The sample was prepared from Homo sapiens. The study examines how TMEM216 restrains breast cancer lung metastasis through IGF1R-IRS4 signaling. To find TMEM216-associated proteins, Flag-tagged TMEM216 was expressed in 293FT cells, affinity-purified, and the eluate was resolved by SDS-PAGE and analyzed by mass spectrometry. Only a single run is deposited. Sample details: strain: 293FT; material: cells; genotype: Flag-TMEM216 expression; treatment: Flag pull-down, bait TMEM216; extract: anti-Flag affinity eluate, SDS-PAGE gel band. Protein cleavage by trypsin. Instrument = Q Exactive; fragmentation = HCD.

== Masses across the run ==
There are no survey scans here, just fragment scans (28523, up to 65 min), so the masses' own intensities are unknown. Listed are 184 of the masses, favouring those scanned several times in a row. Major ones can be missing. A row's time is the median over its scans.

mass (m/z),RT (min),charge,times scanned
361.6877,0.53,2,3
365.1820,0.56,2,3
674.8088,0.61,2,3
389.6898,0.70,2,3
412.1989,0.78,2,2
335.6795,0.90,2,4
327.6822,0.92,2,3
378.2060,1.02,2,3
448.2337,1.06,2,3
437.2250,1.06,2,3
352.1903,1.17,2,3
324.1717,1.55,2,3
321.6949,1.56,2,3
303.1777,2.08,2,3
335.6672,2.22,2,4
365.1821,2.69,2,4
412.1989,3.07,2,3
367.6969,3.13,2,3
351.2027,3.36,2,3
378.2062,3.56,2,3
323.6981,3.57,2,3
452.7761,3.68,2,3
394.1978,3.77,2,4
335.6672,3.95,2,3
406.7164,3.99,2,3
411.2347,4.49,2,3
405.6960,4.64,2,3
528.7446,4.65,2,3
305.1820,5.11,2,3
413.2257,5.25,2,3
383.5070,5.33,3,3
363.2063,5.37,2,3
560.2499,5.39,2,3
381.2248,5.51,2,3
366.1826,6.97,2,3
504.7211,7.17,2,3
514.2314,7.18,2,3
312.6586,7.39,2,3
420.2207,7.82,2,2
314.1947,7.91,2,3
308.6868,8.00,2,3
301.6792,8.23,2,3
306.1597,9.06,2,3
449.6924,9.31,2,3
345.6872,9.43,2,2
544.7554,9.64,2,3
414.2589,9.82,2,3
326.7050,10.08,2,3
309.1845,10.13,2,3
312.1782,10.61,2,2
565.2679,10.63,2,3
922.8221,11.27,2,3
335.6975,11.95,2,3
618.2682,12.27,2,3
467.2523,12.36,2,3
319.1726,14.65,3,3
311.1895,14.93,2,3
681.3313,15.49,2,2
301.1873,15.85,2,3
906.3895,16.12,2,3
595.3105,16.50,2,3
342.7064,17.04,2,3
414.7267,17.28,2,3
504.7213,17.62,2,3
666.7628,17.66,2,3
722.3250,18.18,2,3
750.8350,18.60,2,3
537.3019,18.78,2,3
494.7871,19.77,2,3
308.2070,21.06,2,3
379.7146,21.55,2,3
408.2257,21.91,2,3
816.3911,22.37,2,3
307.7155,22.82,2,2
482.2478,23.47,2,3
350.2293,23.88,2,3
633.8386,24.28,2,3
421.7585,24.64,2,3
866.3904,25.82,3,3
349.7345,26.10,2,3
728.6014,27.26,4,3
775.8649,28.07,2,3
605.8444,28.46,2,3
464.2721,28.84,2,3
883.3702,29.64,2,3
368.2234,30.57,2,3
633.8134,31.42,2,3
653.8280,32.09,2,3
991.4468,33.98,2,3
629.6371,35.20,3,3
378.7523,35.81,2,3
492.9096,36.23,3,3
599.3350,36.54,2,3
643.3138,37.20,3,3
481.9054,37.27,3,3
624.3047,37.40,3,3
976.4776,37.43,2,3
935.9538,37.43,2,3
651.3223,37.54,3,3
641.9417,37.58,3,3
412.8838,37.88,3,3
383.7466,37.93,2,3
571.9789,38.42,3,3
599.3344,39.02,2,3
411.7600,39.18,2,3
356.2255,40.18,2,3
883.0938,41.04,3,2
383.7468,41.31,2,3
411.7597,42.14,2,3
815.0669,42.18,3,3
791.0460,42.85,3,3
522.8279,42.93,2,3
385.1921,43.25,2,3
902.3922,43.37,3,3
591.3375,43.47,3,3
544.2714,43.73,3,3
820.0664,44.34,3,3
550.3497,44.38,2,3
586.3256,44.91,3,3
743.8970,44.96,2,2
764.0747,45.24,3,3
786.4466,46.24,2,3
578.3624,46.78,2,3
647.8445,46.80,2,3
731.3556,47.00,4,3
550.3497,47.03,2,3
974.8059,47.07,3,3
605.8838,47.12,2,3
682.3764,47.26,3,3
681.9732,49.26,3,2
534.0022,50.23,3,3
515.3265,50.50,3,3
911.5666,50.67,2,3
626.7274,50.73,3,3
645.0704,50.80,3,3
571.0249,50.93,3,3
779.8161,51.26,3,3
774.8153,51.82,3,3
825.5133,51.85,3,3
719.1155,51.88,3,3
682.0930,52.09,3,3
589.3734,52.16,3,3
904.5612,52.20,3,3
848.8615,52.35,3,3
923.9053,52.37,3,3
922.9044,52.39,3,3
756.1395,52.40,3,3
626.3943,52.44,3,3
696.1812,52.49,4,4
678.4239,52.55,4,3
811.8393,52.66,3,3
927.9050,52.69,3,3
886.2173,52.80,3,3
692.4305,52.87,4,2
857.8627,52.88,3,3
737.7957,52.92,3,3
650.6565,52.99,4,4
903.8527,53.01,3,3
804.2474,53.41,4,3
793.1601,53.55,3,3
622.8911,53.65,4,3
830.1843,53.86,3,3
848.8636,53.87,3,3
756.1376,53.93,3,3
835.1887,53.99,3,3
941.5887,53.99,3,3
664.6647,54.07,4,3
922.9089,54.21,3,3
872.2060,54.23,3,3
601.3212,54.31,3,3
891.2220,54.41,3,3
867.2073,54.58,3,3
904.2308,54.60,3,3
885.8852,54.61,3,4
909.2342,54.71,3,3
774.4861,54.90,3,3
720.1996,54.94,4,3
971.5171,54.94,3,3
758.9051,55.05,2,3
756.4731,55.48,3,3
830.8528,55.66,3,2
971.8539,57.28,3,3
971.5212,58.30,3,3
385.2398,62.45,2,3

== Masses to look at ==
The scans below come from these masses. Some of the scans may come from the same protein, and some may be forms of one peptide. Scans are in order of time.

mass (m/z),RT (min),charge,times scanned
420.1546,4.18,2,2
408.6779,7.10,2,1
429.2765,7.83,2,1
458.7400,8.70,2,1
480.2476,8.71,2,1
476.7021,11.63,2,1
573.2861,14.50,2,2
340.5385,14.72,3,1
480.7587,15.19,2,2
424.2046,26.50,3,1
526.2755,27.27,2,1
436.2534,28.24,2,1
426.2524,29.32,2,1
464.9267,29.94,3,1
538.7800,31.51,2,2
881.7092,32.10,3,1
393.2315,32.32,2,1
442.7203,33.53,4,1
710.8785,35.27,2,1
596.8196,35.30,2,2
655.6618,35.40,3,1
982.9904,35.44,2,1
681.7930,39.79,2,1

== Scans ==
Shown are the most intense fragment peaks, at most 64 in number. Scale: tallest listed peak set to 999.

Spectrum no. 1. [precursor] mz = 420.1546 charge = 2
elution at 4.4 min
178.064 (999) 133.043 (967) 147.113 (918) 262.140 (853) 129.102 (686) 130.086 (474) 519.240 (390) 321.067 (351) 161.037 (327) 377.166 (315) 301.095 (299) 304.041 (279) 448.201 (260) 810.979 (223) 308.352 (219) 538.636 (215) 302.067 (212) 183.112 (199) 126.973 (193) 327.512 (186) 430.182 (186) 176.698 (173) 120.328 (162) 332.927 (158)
Putative IDs:
1) C[Carbamidomethyl]C[Carbamidomethyl]AADDK, probability 0.99
Source protein: Albumin (ALB, P02769, Bos taurus), a common contaminant
Peak labels:
129.10 → y1-H2O+
130.09 → y1-NH3+
133.04 → a1+
147.11 → y1+
262.14 → y2+
321.07 → b2+
377.17 → y3+
448.20 → y4+
519.24 → y5+

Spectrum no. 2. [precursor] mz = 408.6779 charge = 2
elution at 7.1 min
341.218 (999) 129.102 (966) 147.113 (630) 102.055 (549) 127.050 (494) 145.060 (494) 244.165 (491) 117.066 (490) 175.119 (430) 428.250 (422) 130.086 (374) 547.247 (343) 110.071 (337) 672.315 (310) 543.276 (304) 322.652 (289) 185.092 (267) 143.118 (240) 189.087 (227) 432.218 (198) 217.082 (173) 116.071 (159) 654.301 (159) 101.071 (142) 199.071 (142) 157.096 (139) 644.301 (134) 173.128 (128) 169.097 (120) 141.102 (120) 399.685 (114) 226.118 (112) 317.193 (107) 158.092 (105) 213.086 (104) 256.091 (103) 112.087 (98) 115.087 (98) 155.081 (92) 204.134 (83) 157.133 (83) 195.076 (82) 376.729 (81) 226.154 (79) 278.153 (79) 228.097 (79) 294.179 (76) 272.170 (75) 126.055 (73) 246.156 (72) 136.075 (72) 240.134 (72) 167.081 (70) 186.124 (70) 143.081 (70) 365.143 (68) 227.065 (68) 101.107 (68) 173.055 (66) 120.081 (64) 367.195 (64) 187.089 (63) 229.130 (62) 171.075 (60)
Putative IDs:
1) GDPDDAAR, probability 0.99
Source protein: Neurochondrin (NCDN, Q9UBB6)
Peak labels:
112.09 → immonium R-NH3
145.06 → a2+
158.09 → y1-NH3+
173.06 → b2+
175.12 → y1+
229.13 → y2-NH3+
246.16 → y2+
317.19 → y3+
322.65 → y6++
432.22 → y4+
547.25 → y5+
644.30 → y6+

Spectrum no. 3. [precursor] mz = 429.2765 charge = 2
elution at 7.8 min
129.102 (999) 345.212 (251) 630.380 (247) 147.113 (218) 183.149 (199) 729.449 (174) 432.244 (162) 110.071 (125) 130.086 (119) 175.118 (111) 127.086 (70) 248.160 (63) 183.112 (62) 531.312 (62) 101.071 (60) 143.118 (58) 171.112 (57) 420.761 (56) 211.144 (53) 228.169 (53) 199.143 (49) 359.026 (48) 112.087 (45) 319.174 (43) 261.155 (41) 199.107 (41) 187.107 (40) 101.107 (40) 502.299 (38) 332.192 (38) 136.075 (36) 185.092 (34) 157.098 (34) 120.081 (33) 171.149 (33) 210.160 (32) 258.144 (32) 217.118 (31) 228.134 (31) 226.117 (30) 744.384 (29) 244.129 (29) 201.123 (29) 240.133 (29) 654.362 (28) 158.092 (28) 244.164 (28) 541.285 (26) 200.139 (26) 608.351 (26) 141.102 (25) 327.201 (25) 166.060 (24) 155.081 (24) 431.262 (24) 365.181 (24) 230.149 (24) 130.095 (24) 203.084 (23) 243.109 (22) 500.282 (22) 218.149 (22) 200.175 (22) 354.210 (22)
Putative IDs:
1) KVVVSPTK, probability 0.99
Source protein: Nucleolin (NCL, P19338)
Peak labels:
101.11 → a1+
129.10 → y1-H2O+
130.09 → y1-NH3+
147.11 → y1+
200.18 → a2+
210.16 → b2-H2O+
211.14 → b2-NH3+
228.17 → b2+
230.15 → y2-H2O+
248.16 → y2+
327.20 → y3-H2O+
345.21 → y3+
420.76 → precursor-NH3++
432.24 → y4+
531.31 → y5+
630.38 → y6+
729.45 → y7+

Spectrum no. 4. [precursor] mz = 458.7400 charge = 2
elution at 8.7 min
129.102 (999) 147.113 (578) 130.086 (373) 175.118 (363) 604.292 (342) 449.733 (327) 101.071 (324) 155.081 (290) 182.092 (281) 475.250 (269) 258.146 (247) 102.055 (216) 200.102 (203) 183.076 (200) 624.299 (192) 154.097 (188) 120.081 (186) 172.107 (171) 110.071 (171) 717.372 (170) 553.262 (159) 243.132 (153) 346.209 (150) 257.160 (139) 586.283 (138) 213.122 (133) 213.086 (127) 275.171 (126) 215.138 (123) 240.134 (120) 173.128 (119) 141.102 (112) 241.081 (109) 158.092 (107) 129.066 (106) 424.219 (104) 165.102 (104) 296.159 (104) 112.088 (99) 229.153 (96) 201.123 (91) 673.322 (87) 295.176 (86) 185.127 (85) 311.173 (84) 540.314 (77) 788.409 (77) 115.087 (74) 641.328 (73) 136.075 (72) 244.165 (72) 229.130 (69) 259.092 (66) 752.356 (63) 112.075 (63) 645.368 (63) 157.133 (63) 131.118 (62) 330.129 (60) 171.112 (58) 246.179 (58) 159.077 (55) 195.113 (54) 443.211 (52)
Putative IDs:
1) QALEEAQK, probability 0.99
Source protein: Vacuolar protein sorting-associated protein 53 homolog (VPS53, Q5VIR6)
Peak labels:
101.07 → a1+
102.06 → immonium E
129.10 → y1-H2O+
130.09 → y1-NH3+
147.11 → y1+
157.13 → int. AL-CO
172.11 → a2+
182.09 → b2-H2O+
183.08 → b2-NH3+
185.13 → int. AL
200.10 → b2+
215.14 → int. LE-CO
241.08 → int. EE-H2O
243.13 → int. LE
257.16 → y2-H2O+
258.15 → y2-NH3+
259.09 → int. EE
275.17 → y2+
295.18 → b3-H2O+
296.16 → b3-NH3+
330.13 → int. EEA
346.21 → y3+
424.22 → b4-H2O+
443.21 → int. ALEE
449.73 → precursor-H2O++
475.25 → y4+
553.26 → b5-H2O+
586.28 → y5-H2O+
604.29 → y5+
624.30 → b6-H2O+
717.37 → y6+
752.36 → b7-H2O+
788.41 → y7+

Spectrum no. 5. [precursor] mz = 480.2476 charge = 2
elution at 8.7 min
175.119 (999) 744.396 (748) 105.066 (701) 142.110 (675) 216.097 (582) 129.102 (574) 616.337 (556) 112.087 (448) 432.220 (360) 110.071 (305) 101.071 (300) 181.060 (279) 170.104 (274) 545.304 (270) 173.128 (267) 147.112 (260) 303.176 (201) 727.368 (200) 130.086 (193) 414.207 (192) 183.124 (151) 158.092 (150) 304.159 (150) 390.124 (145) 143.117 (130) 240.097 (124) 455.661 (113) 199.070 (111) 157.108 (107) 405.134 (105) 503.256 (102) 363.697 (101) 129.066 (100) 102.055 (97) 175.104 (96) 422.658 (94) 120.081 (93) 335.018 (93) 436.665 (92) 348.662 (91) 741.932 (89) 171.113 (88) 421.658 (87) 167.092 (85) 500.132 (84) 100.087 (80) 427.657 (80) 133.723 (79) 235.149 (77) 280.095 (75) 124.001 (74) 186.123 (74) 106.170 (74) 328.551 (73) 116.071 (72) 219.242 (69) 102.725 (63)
Putative IDs:
1) SQQALQER, probability 0.99
Source protein: Sperm-associated antigen 5 (SPAG5, Q96R06)
Peak labels:
101.07 → immonium Q
102.06 → immonium E
112.09 → immonium R-NH3
157.11 → y1-H2O+
158.09 → y1-NH3+
175.12 → y1+
199.07 → b2-NH3+
216.10 → b2+
304.16 → y2+
363.70 → y6-H2O++
414.21 → y3-H2O+
432.22 → y3+
545.30 → y4+
616.34 → y5+
727.37 → y6-NH3+
744.40 → y6+

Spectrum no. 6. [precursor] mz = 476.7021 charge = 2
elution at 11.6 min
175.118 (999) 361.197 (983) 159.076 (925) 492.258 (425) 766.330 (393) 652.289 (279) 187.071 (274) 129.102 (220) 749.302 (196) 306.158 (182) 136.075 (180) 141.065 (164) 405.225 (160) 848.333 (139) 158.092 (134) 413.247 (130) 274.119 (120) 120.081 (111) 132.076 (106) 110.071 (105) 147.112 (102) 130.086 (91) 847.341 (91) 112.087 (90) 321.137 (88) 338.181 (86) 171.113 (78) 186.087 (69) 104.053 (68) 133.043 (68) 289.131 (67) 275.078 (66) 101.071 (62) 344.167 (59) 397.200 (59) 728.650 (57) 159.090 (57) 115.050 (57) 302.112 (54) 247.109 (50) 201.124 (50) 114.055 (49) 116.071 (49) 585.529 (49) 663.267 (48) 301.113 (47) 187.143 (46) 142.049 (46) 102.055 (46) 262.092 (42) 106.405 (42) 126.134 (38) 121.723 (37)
Putative IDs:
1) DANC[Carbamidomethyl]SVMR, probability 0.99
Source protein: Transportin-3 (TNPO3, Q9Y5L0)
Peak labels:
104.05 → immonium M
112.09 → immonium R-NH3
133.04 → immonium C(cam)
158.09 → y1-NH3+
159.08 → a2+
175.12 → y1+
186.09 → int. AN
187.07 → b2+
275.08 → int. NC[Carbamidomethyl]
289.13 → y2-NH3+
301.11 → b3+
306.16 → y2+
405.23 → y3+
492.26 → y4+
652.29 → y5+
749.30 → y6-NH3+
766.33 → y6+

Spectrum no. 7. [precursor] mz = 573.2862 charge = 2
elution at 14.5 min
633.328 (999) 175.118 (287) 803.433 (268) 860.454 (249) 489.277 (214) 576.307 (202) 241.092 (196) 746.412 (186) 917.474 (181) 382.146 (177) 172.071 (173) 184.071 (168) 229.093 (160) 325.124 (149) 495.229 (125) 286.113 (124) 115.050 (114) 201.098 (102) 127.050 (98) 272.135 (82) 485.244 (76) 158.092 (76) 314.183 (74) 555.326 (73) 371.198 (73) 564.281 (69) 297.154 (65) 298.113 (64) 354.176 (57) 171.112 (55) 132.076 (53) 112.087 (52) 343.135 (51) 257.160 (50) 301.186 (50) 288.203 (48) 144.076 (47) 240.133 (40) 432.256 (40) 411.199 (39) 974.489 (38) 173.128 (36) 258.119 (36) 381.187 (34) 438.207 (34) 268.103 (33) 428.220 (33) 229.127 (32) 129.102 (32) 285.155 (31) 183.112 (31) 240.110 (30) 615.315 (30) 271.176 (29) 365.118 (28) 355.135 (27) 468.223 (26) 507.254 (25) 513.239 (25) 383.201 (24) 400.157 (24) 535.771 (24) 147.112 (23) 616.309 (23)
Putative IDs:
1) [Acetyl]-ENNLKTC[Carbamidomethyl]PK, probability 0.85
Source protein: Zinc finger BED domain-containing protein 4 (ZBED4, O75132)
Peak labels:
129.10 → y1-H2O+
147.11 → y1+
564.28 → precursor-H2O++
615.32 → y5-H2O+
616.31 → y5-NH3+
633.33 → y5+
746.41 → y6+
860.45 → y7+
974.49 → y8+

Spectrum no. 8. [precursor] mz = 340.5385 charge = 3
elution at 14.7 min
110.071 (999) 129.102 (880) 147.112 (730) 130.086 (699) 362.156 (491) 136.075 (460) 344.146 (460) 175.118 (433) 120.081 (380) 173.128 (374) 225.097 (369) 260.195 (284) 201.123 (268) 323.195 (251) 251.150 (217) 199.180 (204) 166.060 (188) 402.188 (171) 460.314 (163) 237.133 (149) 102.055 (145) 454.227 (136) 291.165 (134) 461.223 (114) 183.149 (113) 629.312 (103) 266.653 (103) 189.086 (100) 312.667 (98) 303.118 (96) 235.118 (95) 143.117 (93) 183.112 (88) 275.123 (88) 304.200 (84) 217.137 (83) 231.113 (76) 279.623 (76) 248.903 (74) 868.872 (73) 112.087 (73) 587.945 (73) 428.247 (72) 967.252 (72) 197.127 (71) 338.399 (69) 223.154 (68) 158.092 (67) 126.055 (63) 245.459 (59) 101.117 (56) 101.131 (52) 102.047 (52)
Putative IDs:
1) SHHVVSLLK, probability 0.99
Source protein: Long-chain fatty acid transport protein 6 (SLC27A6, Q9Y2P4)
Peak labels:
110.07 → immonium H
129.10 → y1-H2O+
130.09 → y1-NH3+
147.11 → y1+
173.13 → int. SL-CO
183.11 → int. SL-H2O
201.12 → int. SL
225.10 → b2+
231.11 → b4++
237.13 → int. HV
260.20 → y2+
275.12 → int. HH
344.15 → b3-H2O+
362.16 → b3+
428.25 → b8-H2O++
460.31 → y4+
461.22 → b4+
629.31 → b6-H2O+

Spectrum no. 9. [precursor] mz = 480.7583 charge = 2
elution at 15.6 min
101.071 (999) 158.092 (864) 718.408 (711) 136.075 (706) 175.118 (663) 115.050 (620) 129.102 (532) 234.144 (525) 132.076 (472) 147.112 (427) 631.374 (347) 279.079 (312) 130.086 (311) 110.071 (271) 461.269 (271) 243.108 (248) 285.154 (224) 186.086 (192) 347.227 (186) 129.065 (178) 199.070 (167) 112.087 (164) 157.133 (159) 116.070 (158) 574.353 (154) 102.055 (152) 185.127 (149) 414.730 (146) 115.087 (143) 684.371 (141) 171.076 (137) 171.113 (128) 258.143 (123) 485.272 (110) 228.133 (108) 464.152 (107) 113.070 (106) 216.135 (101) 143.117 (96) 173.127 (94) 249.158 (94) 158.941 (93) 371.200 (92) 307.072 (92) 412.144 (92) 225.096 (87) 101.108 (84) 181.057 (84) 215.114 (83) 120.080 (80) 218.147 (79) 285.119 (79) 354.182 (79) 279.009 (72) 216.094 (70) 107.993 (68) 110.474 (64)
Putative IDs:
1) GGQSGLNLSK, probability 0.99
Source protein: Lymphoid-specific helicase (HELLS, Q9NRZ9)
Peak labels:
101.07 → immonium Q
101.11 → immonium K
115.05 → b2+
129.10 → y1-H2O+
130.09 → y1-NH3+
147.11 → y1+
215.11 → a3+
216.14 → y2-H2O+
225.10 → b3-H2O+
234.14 → y2+
243.11 → b3+
258.14 → int. SGL
285.15 → int. GLN
347.23 → y3+
414.73 → y8-H2O++
461.27 → y4+
574.35 → y5+
631.37 → y6+
718.41 → y7+

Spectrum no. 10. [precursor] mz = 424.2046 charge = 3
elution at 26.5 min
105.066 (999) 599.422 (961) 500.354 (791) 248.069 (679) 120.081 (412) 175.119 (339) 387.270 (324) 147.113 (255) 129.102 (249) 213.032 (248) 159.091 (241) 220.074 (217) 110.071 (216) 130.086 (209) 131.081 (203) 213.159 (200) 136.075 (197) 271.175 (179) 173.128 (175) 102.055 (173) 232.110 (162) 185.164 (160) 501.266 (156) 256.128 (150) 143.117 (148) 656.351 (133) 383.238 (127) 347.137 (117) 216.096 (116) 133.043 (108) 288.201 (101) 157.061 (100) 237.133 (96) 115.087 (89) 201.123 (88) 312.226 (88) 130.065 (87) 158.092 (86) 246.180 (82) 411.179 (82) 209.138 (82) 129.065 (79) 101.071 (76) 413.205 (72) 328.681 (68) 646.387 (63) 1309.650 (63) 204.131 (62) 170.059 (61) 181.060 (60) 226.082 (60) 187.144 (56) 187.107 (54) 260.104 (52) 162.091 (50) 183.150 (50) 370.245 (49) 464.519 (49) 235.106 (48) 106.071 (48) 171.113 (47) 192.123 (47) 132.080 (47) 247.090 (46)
Putative IDs:
1) NEQGWC[Carbamidomethyl]IHVK, probability 0.90
Source protein: Long-chain fatty acid transport protein 6 (SLC27A6, Q9Y2P4)
Peak labels:
101.07 → immonium Q
102.06 → immonium E
110.07 → immonium H
129.10 → y1-H2O+
130.09 → y1-NH3+
133.04 → immonium C(cam)
147.11 → y1+
159.09 → immonium W
192.12 → y3++
216.10 → a2+
226.08 → b2-H2O+
246.18 → y2+
328.68 → y5++
383.24 → y3+
413.21 → y6-NH3++
656.35 → y5+

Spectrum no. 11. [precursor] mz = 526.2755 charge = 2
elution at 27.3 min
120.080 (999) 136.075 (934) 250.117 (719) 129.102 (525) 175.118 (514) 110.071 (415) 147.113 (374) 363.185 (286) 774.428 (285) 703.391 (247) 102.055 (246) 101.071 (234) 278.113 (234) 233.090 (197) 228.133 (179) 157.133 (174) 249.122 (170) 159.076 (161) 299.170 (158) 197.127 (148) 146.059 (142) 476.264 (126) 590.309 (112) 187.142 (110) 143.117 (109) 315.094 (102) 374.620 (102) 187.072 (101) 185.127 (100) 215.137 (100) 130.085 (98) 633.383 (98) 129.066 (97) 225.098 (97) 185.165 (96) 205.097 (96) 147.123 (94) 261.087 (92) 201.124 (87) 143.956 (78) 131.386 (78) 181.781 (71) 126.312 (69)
Putative IDs:
1) NYALNISEK, probability 0.99
Source protein: Transmembrane channel-like protein 7 (TMC7, Q7Z402)
Peak labels:
102.06 → immonium E
129.10 → y1-H2O+
130.09 → y1-NH3+
136.08 → immonium Y
147.11 → y1+
250.12 → a2+
261.09 → b2-NH3+
278.11 → b2+
299.17 → int. ALN
363.19 → y3+
476.26 → y4+
590.31 → y5+
703.39 → y6+
774.43 → y7+

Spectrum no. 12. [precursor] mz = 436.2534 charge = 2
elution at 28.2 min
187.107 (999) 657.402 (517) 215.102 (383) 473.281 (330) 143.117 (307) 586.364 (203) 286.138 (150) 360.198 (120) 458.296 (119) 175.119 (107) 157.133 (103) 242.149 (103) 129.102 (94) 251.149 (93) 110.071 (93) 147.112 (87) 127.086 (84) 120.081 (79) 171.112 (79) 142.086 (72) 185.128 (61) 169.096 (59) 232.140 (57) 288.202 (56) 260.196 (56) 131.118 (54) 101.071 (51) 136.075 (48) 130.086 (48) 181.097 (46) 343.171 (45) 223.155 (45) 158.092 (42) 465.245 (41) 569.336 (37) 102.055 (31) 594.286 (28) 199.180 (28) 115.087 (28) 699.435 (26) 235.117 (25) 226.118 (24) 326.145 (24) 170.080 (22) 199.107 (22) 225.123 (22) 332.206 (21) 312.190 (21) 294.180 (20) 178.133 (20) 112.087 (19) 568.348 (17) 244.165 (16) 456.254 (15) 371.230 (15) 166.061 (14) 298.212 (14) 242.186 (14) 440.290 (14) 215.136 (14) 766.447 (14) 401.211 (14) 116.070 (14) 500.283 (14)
Putative IDs:
1) DVALLQGR, probability 0.99
Source protein: Melanoma-associated antigen D2 (MAGED2, Q9UNF1)
Peak labels:
101.07 → immonium Q
112.09 → immonium R-NH3
143.12 → int. VA-CO
157.13 → int. AL-CO
158.09 → y1-NH3+
171.11 → int. VA
175.12 → y1+
185.13 → int. AL
187.11 → a2+
215.10 → b2+
232.14 → y2+
242.15 → int. LQ
286.14 → b3+
298.21 → int. ALL
343.17 → y3-NH3+
360.20 → y3+
456.25 → y4-NH3+
473.28 → y4+
569.34 → y5-NH3+
586.36 → y5+
657.40 → y6+

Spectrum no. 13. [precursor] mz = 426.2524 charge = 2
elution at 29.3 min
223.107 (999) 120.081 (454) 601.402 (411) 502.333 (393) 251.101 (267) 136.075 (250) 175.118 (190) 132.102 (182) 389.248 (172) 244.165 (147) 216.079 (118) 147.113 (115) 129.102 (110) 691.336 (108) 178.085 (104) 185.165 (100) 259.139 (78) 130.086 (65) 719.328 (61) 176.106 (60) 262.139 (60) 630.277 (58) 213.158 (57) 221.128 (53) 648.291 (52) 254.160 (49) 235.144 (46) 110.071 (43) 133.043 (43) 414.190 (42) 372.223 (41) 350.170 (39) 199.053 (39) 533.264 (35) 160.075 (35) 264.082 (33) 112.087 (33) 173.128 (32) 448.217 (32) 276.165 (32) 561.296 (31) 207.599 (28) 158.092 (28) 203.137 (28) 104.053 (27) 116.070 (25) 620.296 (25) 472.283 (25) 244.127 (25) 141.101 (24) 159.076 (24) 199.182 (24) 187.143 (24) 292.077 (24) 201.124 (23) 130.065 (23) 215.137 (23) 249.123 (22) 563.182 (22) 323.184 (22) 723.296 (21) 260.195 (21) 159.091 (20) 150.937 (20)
Putative IDs:
1) SYVLLTR, probability 0.98
Source protein: Long-chain fatty acid transport protein 6 (SLC27A6, Q9Y2P4)
Peak labels:
112.09 → immonium R-NH3
136.08 → immonium Y
158.09 → y1-NH3+
175.12 → y1+
185.17 → int. VL-CO
187.14 → int. LT-CO
213.16 → int. VL
215.14 → int. LT
223.11 → a2+
251.10 → b2+
259.14 → y2-NH3+
276.17 → y2+
350.17 → b3+
372.22 → y3-NH3+
389.25 → y3+
502.33 → y4+
601.40 → y5+

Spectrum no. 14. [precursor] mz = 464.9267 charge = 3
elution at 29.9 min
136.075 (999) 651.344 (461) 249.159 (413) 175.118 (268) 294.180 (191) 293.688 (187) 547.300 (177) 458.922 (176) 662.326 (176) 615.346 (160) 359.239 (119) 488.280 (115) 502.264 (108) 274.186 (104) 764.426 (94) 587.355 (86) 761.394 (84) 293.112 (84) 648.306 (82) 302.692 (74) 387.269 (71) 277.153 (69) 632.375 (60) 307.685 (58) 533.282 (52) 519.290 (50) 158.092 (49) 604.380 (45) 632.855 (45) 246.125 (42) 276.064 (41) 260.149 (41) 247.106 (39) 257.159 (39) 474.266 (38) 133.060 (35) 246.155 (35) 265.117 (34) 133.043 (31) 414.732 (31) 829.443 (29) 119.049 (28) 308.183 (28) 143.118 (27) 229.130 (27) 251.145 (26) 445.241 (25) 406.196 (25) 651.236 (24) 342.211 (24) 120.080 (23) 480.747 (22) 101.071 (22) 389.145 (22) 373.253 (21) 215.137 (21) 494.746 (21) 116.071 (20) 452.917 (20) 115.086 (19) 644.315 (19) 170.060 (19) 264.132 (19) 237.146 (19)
Putative IDs:
1) YELLFQPEVVR, probability 0.75
Source protein: Catenin delta-1 (CTNND1, O60716), if the peptide is right
Peak labels:
101.07 → immonium Q
120.08 → immonium F
136.08 → immonium Y
158.09 → y1-NH3+
175.12 → y1+
257.16 → y2-NH3+
265.12 → a2+
274.19 → y2+
293.11 → b2+
373.25 → y3+
406.20 → b3+
458.92 → precursor-H2O+++
615.35 → y10++

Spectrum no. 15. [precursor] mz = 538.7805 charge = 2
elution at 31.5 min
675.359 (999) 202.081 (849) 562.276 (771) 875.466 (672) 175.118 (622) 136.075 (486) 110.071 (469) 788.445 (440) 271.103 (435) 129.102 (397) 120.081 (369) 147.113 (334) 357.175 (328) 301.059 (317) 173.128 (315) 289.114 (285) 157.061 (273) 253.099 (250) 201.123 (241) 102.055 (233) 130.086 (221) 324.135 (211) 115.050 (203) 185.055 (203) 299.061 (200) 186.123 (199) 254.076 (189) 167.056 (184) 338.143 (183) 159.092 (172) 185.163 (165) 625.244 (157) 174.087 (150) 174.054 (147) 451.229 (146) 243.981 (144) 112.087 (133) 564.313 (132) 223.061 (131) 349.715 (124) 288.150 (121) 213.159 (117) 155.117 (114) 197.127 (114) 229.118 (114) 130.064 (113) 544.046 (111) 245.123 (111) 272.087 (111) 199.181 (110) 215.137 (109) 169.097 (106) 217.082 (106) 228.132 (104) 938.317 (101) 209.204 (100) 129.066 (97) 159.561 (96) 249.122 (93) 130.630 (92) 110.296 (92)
Putative IDs:
1) SNSLLNC[Carbamidomethyl]IR, probability 0.99
Source protein: Long-chain fatty acid transport protein 6 (SLC27A6, Q9Y2P4)
Peak labels:
112.09 → immonium R-NH3
174.09 → a2+
175.12 → y1+
185.06 → b2-NH3+
202.08 → b2+
271.10 → b3-H2O+
272.09 → b3-NH3+
289.11 → b3+
562.28 → y4+
675.36 → y5+
788.45 → y6+
875.47 → y7+

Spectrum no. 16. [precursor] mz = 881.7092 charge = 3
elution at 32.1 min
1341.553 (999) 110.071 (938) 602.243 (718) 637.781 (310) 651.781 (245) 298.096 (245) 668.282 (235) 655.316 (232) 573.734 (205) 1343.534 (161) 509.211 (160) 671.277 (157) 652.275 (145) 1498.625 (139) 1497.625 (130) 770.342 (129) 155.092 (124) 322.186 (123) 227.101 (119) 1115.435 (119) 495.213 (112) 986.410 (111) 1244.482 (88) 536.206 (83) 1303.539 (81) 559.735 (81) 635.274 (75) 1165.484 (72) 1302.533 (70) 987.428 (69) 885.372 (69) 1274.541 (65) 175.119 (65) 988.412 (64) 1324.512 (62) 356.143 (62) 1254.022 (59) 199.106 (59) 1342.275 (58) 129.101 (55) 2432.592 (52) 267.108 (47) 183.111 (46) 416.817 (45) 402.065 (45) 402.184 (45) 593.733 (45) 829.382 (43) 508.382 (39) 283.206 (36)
Putative IDs:
1) HC[Carbamidomethyl]QLEPDHEGVPEETDDFGEFR, probability 0.99
Source protein: Transportin-3 (TNPO3, Q9Y5L0)
Peak labels:
110.07 → immonium H
175.12 → y1+
199.11 → int. EP-CO
227.10 → int. EP
267.11 → int. HE
298.10 → b2+
322.19 → y2+
356.14 → int. PEE
509.21 → b8++
536.21 → int. PDHEG
573.73 → b9++
593.73 → b10-NH3++
602.24 → b10++
635.27 → int. PDHEGV
651.78 → b11++
655.32 → y5+
668.28 → b5+
671.28 → y11++
770.34 → y6+
885.37 → y7+
986.41 → y8+
988.41 → y17++
1244.48 → y10+
1302.53 → b11+
1303.54 → b11+ iso1
1324.51 → y11-NH3+
1341.55 → y11+
1497.63 → y13+
1498.63 → y13+ iso1

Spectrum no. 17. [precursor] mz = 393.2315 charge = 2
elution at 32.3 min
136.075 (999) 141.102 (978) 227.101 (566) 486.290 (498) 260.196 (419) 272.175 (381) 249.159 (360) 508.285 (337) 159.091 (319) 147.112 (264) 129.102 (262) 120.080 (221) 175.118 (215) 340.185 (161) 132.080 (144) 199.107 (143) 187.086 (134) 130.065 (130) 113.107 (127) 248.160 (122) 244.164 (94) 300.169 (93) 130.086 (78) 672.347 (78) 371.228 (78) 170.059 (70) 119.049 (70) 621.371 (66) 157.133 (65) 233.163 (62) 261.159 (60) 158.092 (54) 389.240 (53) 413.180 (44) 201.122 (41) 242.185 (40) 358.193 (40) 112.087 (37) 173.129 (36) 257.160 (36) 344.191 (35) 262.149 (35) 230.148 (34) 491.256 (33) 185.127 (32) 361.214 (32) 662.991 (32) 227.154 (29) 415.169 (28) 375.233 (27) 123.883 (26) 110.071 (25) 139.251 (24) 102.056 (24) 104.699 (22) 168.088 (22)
Putative IDs: none found

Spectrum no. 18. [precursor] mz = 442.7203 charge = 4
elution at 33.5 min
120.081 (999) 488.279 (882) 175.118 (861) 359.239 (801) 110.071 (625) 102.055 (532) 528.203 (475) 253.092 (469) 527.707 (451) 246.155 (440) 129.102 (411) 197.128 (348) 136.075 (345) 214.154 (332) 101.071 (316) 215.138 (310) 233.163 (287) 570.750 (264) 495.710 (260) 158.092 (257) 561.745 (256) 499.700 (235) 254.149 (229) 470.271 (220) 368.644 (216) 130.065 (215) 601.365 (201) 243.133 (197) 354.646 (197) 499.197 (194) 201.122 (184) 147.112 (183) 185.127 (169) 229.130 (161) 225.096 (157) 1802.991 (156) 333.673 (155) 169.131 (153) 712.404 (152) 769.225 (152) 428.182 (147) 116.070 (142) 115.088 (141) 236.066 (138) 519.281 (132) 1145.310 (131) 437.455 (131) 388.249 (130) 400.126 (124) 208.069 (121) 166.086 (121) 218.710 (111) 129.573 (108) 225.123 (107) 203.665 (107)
Putative IDs:
1) DHM[Oxidation]AQHFNGLLEIAR, probability 0.99
Source protein: Transportin-3 (TNPO3, Q9Y5L0)
Peak labels:
101.07 → immonium Q
102.06 → immonium E
110.07 → immonium H
120.08 → immonium F
158.09 → y1-NH3+
175.12 → y1+
185.13 → int. IA
215.14 → int. LE-CO
225.10 → a2+
225.12 → int. LE-H2O
229.13 → y2-NH3+
243.13 → int. LE
246.16 → y2+
253.09 → b2+
359.24 → y3+
368.64 → b6++
400.13 → b3+
470.27 → y4-H2O+
488.28 → y4+
499.20 → b8++
499.70 → b8++ iso1
527.71 → b9++
601.37 → y5+

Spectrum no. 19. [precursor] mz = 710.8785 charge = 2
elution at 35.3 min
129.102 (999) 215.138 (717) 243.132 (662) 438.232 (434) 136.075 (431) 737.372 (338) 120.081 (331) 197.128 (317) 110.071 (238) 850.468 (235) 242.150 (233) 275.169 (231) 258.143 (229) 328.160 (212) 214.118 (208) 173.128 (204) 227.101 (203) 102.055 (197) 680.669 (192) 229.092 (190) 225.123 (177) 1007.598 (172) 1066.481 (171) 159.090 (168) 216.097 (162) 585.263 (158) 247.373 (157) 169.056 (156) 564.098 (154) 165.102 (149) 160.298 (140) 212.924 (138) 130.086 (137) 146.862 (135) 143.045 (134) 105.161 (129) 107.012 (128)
Putative IDs: no confident match

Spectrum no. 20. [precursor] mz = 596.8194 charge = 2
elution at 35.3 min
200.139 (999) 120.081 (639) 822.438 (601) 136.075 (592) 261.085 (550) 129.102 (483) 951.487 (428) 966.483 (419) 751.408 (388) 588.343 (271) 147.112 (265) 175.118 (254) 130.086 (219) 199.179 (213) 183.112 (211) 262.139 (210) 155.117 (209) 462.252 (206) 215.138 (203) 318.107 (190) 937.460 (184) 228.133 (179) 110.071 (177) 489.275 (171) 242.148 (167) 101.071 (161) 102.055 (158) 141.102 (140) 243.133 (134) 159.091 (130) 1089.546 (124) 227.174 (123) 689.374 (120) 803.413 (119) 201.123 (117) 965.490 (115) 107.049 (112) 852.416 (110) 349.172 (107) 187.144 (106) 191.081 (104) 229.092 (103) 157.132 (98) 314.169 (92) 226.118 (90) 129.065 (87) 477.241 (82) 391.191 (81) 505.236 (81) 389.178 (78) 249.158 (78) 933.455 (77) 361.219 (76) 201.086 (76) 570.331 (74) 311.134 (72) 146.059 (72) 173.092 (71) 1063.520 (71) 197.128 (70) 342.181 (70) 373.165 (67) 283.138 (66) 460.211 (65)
Putative IDs:
1) GALEAYVQSVR, probability 0.99
Source protein: Conserved oligomeric Golgi complex subunit 5 (COG5, Q9UP83)
Peak labels:
101.07 → a2+
102.06 → immonium E
129.07 → b2+
136.08 → immonium Y
175.12 → y1+
242.15 → b3+
314.17 → int. ALE
361.22 → y3+
489.28 → y4+
570.33 → y5-H2O+
588.34 → y5+
751.41 → y6+
822.44 → y7+
951.49 → y8+

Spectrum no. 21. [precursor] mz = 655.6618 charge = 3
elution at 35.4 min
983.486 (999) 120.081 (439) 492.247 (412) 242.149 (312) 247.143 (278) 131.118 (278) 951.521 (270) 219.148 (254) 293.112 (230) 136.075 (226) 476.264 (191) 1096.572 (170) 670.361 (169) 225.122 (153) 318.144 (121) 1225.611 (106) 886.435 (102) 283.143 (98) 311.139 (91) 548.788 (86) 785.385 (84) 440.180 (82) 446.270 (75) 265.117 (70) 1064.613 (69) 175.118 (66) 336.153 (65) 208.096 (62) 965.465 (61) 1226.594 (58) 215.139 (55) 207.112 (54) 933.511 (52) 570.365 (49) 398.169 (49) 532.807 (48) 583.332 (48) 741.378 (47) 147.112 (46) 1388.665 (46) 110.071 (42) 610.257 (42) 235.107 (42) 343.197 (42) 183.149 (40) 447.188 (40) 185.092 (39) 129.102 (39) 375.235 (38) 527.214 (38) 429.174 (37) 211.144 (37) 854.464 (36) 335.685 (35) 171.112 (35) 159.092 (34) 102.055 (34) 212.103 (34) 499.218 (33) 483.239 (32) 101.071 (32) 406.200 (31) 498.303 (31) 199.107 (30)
Putative IDs:
1) IQTSFYELPTDSHASLR, probability 0.99
Source protein: Transportin-3 (TNPO3, Q9Y5L0)
Peak labels:
101.07 → immonium Q
102.06 → immonium E
110.07 → immonium H
120.08 → immonium F
136.08 → immonium Y
171.11 → int. PT-CO
175.12 → y1+
183.15 → int. LP-CO
199.11 → int. PT
207.11 → int. SF-CO
211.14 → int. LP
225.12 → b2-NH3+
235.11 → int. SF
242.15 → b2+
265.12 → int. YE-CO
283.14 → int. FY-CO
293.11 → int. YE
311.14 → int. FY
318.14 → int. TSF-H2O
335.69 → y6++
336.15 → int. TSF
343.20 → b3+
375.24 → y3+
398.17 → int. SFY
440.18 → int. FYE
446.27 → y4+
483.24 → y9-H2O++
492.25 → y9++
499.22 → int. TSFY
527.21 → int. SFYE
548.79 → y10++
583.33 → y5+
670.36 → y6+
785.39 → y7+
886.44 → y8+
965.47 → b8-NH3+
983.49 → y9+
1096.57 → y10+
1225.61 → y11+
1388.67 → y12+

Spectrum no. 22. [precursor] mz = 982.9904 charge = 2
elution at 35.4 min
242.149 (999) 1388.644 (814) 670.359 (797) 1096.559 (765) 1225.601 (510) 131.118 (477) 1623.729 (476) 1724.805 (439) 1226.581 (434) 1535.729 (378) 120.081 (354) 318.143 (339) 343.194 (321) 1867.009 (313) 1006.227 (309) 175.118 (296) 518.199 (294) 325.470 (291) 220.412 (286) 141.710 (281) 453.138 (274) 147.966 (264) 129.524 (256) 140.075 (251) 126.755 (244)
The same neutral mass as scan 21, at another charge and at about the same time. The peaks in common include that scan's b2+, b3+, y1+, y6+, y10+, y11+ and y12+.
Putative IDs:
1) IQTSFYELPTDSHASLR, probability 0.90
Source protein: Transportin-3 (TNPO3, Q9Y5L0)
Peak labels:
120.08 → immonium F
175.12 → y1+
242.15 → b2+
343.19 → b3+
670.36 → y6+
1096.56 → y10+
1225.60 → y11+
1388.64 → y12+
1535.73 → y13+

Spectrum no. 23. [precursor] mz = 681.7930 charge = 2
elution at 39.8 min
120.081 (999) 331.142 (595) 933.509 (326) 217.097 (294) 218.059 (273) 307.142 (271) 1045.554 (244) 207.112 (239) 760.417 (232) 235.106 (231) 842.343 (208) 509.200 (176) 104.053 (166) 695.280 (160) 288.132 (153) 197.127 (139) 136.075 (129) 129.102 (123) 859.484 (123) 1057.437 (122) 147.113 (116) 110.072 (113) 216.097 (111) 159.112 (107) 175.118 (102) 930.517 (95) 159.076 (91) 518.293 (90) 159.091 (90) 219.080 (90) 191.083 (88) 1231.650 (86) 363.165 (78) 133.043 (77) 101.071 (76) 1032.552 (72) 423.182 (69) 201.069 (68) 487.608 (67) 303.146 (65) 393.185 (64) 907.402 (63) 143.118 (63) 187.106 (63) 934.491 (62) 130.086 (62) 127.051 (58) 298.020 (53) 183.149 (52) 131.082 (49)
Putative IDs:
1) FSASQFWSDC[Carbamidomethyl]K, probability 0.99
Source protein: Long-chain fatty acid transport protein 6 (SLC27A6, Q9Y2P4)
Peak labels:
101.07 → immonium Q
120.08 → immonium F
129.10 → y1-H2O+
130.09 → y1-NH3+
131.08 → int. SA-CO
133.04 → immonium C(cam)
147.11 → y1+
159.08 → int. SA
159.09 → immonium W
207.11 → a2+
216.10 → int. SQ
217.10 → b2-H2O+
235.11 → b2+
288.13 → b3-H2O+
307.14 → y2+
363.17 → int. SQF
509.20 → y4+
695.28 → y5+
842.34 → y6+
1057.44 → y8+

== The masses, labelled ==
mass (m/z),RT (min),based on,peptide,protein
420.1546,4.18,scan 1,C[Carbamidomethyl]C[Carbamidomethyl]AADDK,"ALB of Bos taurus, a contaminant"
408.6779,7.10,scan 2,GDPDDAAR,NCDN
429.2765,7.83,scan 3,KVVVSPTK,NCL
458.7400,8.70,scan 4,QALEEAQK,VPS53
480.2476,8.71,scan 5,SQQALQER,SPAG5
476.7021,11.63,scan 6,DANC[Carbamidomethyl]SVMR,TNPO3
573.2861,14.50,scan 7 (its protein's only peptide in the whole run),[Acetyl]-ENNLKTC[Carbamidomethyl]PK,ZBED4 (rests on one peptide)
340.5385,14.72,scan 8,SHHVVSLLK,SLC27A6
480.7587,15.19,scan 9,GGQSGLNLSK,HELLS
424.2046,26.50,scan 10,NEQGWC[Carbamidomethyl]IHVK,SLC27A6
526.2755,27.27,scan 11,NYALNISEK,TMC7
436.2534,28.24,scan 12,DVALLQGR,MAGED2
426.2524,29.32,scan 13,SYVLLTR,SLC27A6
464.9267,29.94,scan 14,YELLFQPEVVR (uncertain),"CTNND1, if the peptide is right"
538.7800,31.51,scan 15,SNSLLNC[Carbamidomethyl]IR,SLC27A6
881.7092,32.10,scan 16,HC[Carbamidomethyl]QLEPDHEGVPEETDDFGEFR,TNPO3
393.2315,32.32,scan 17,no label,-
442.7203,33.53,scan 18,DHM[Oxidation]AQHFNGLLEIAR,TNPO3
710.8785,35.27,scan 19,no label,-
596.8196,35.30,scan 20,GALEAYVQSVR,COG5
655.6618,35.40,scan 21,IQTSFYELPTDSHASLR,TNPO3
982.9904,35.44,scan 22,IQTSFYELPTDSHASLR,TNPO3
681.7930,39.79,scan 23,FSASQFWSDC[Carbamidomethyl]K,SLC27A6

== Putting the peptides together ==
- Scans 6, 16, 18, 21 and 22: 4 peptides of Transportin-3 (TNPO3, Q9Y5L0). These scans cover residues 71-87, 379-400, 532-546 and 790-797 of its 923 residues.
- Scans 8, 10, 13, 15 and 23: 5 peptides of Long-chain fatty acid transport protein 6 (SLC27A6, Q9Y2P4). These scans cover residues 141-149, 208-216, 291-301, 408-417 and 600-606 of its 619 residues.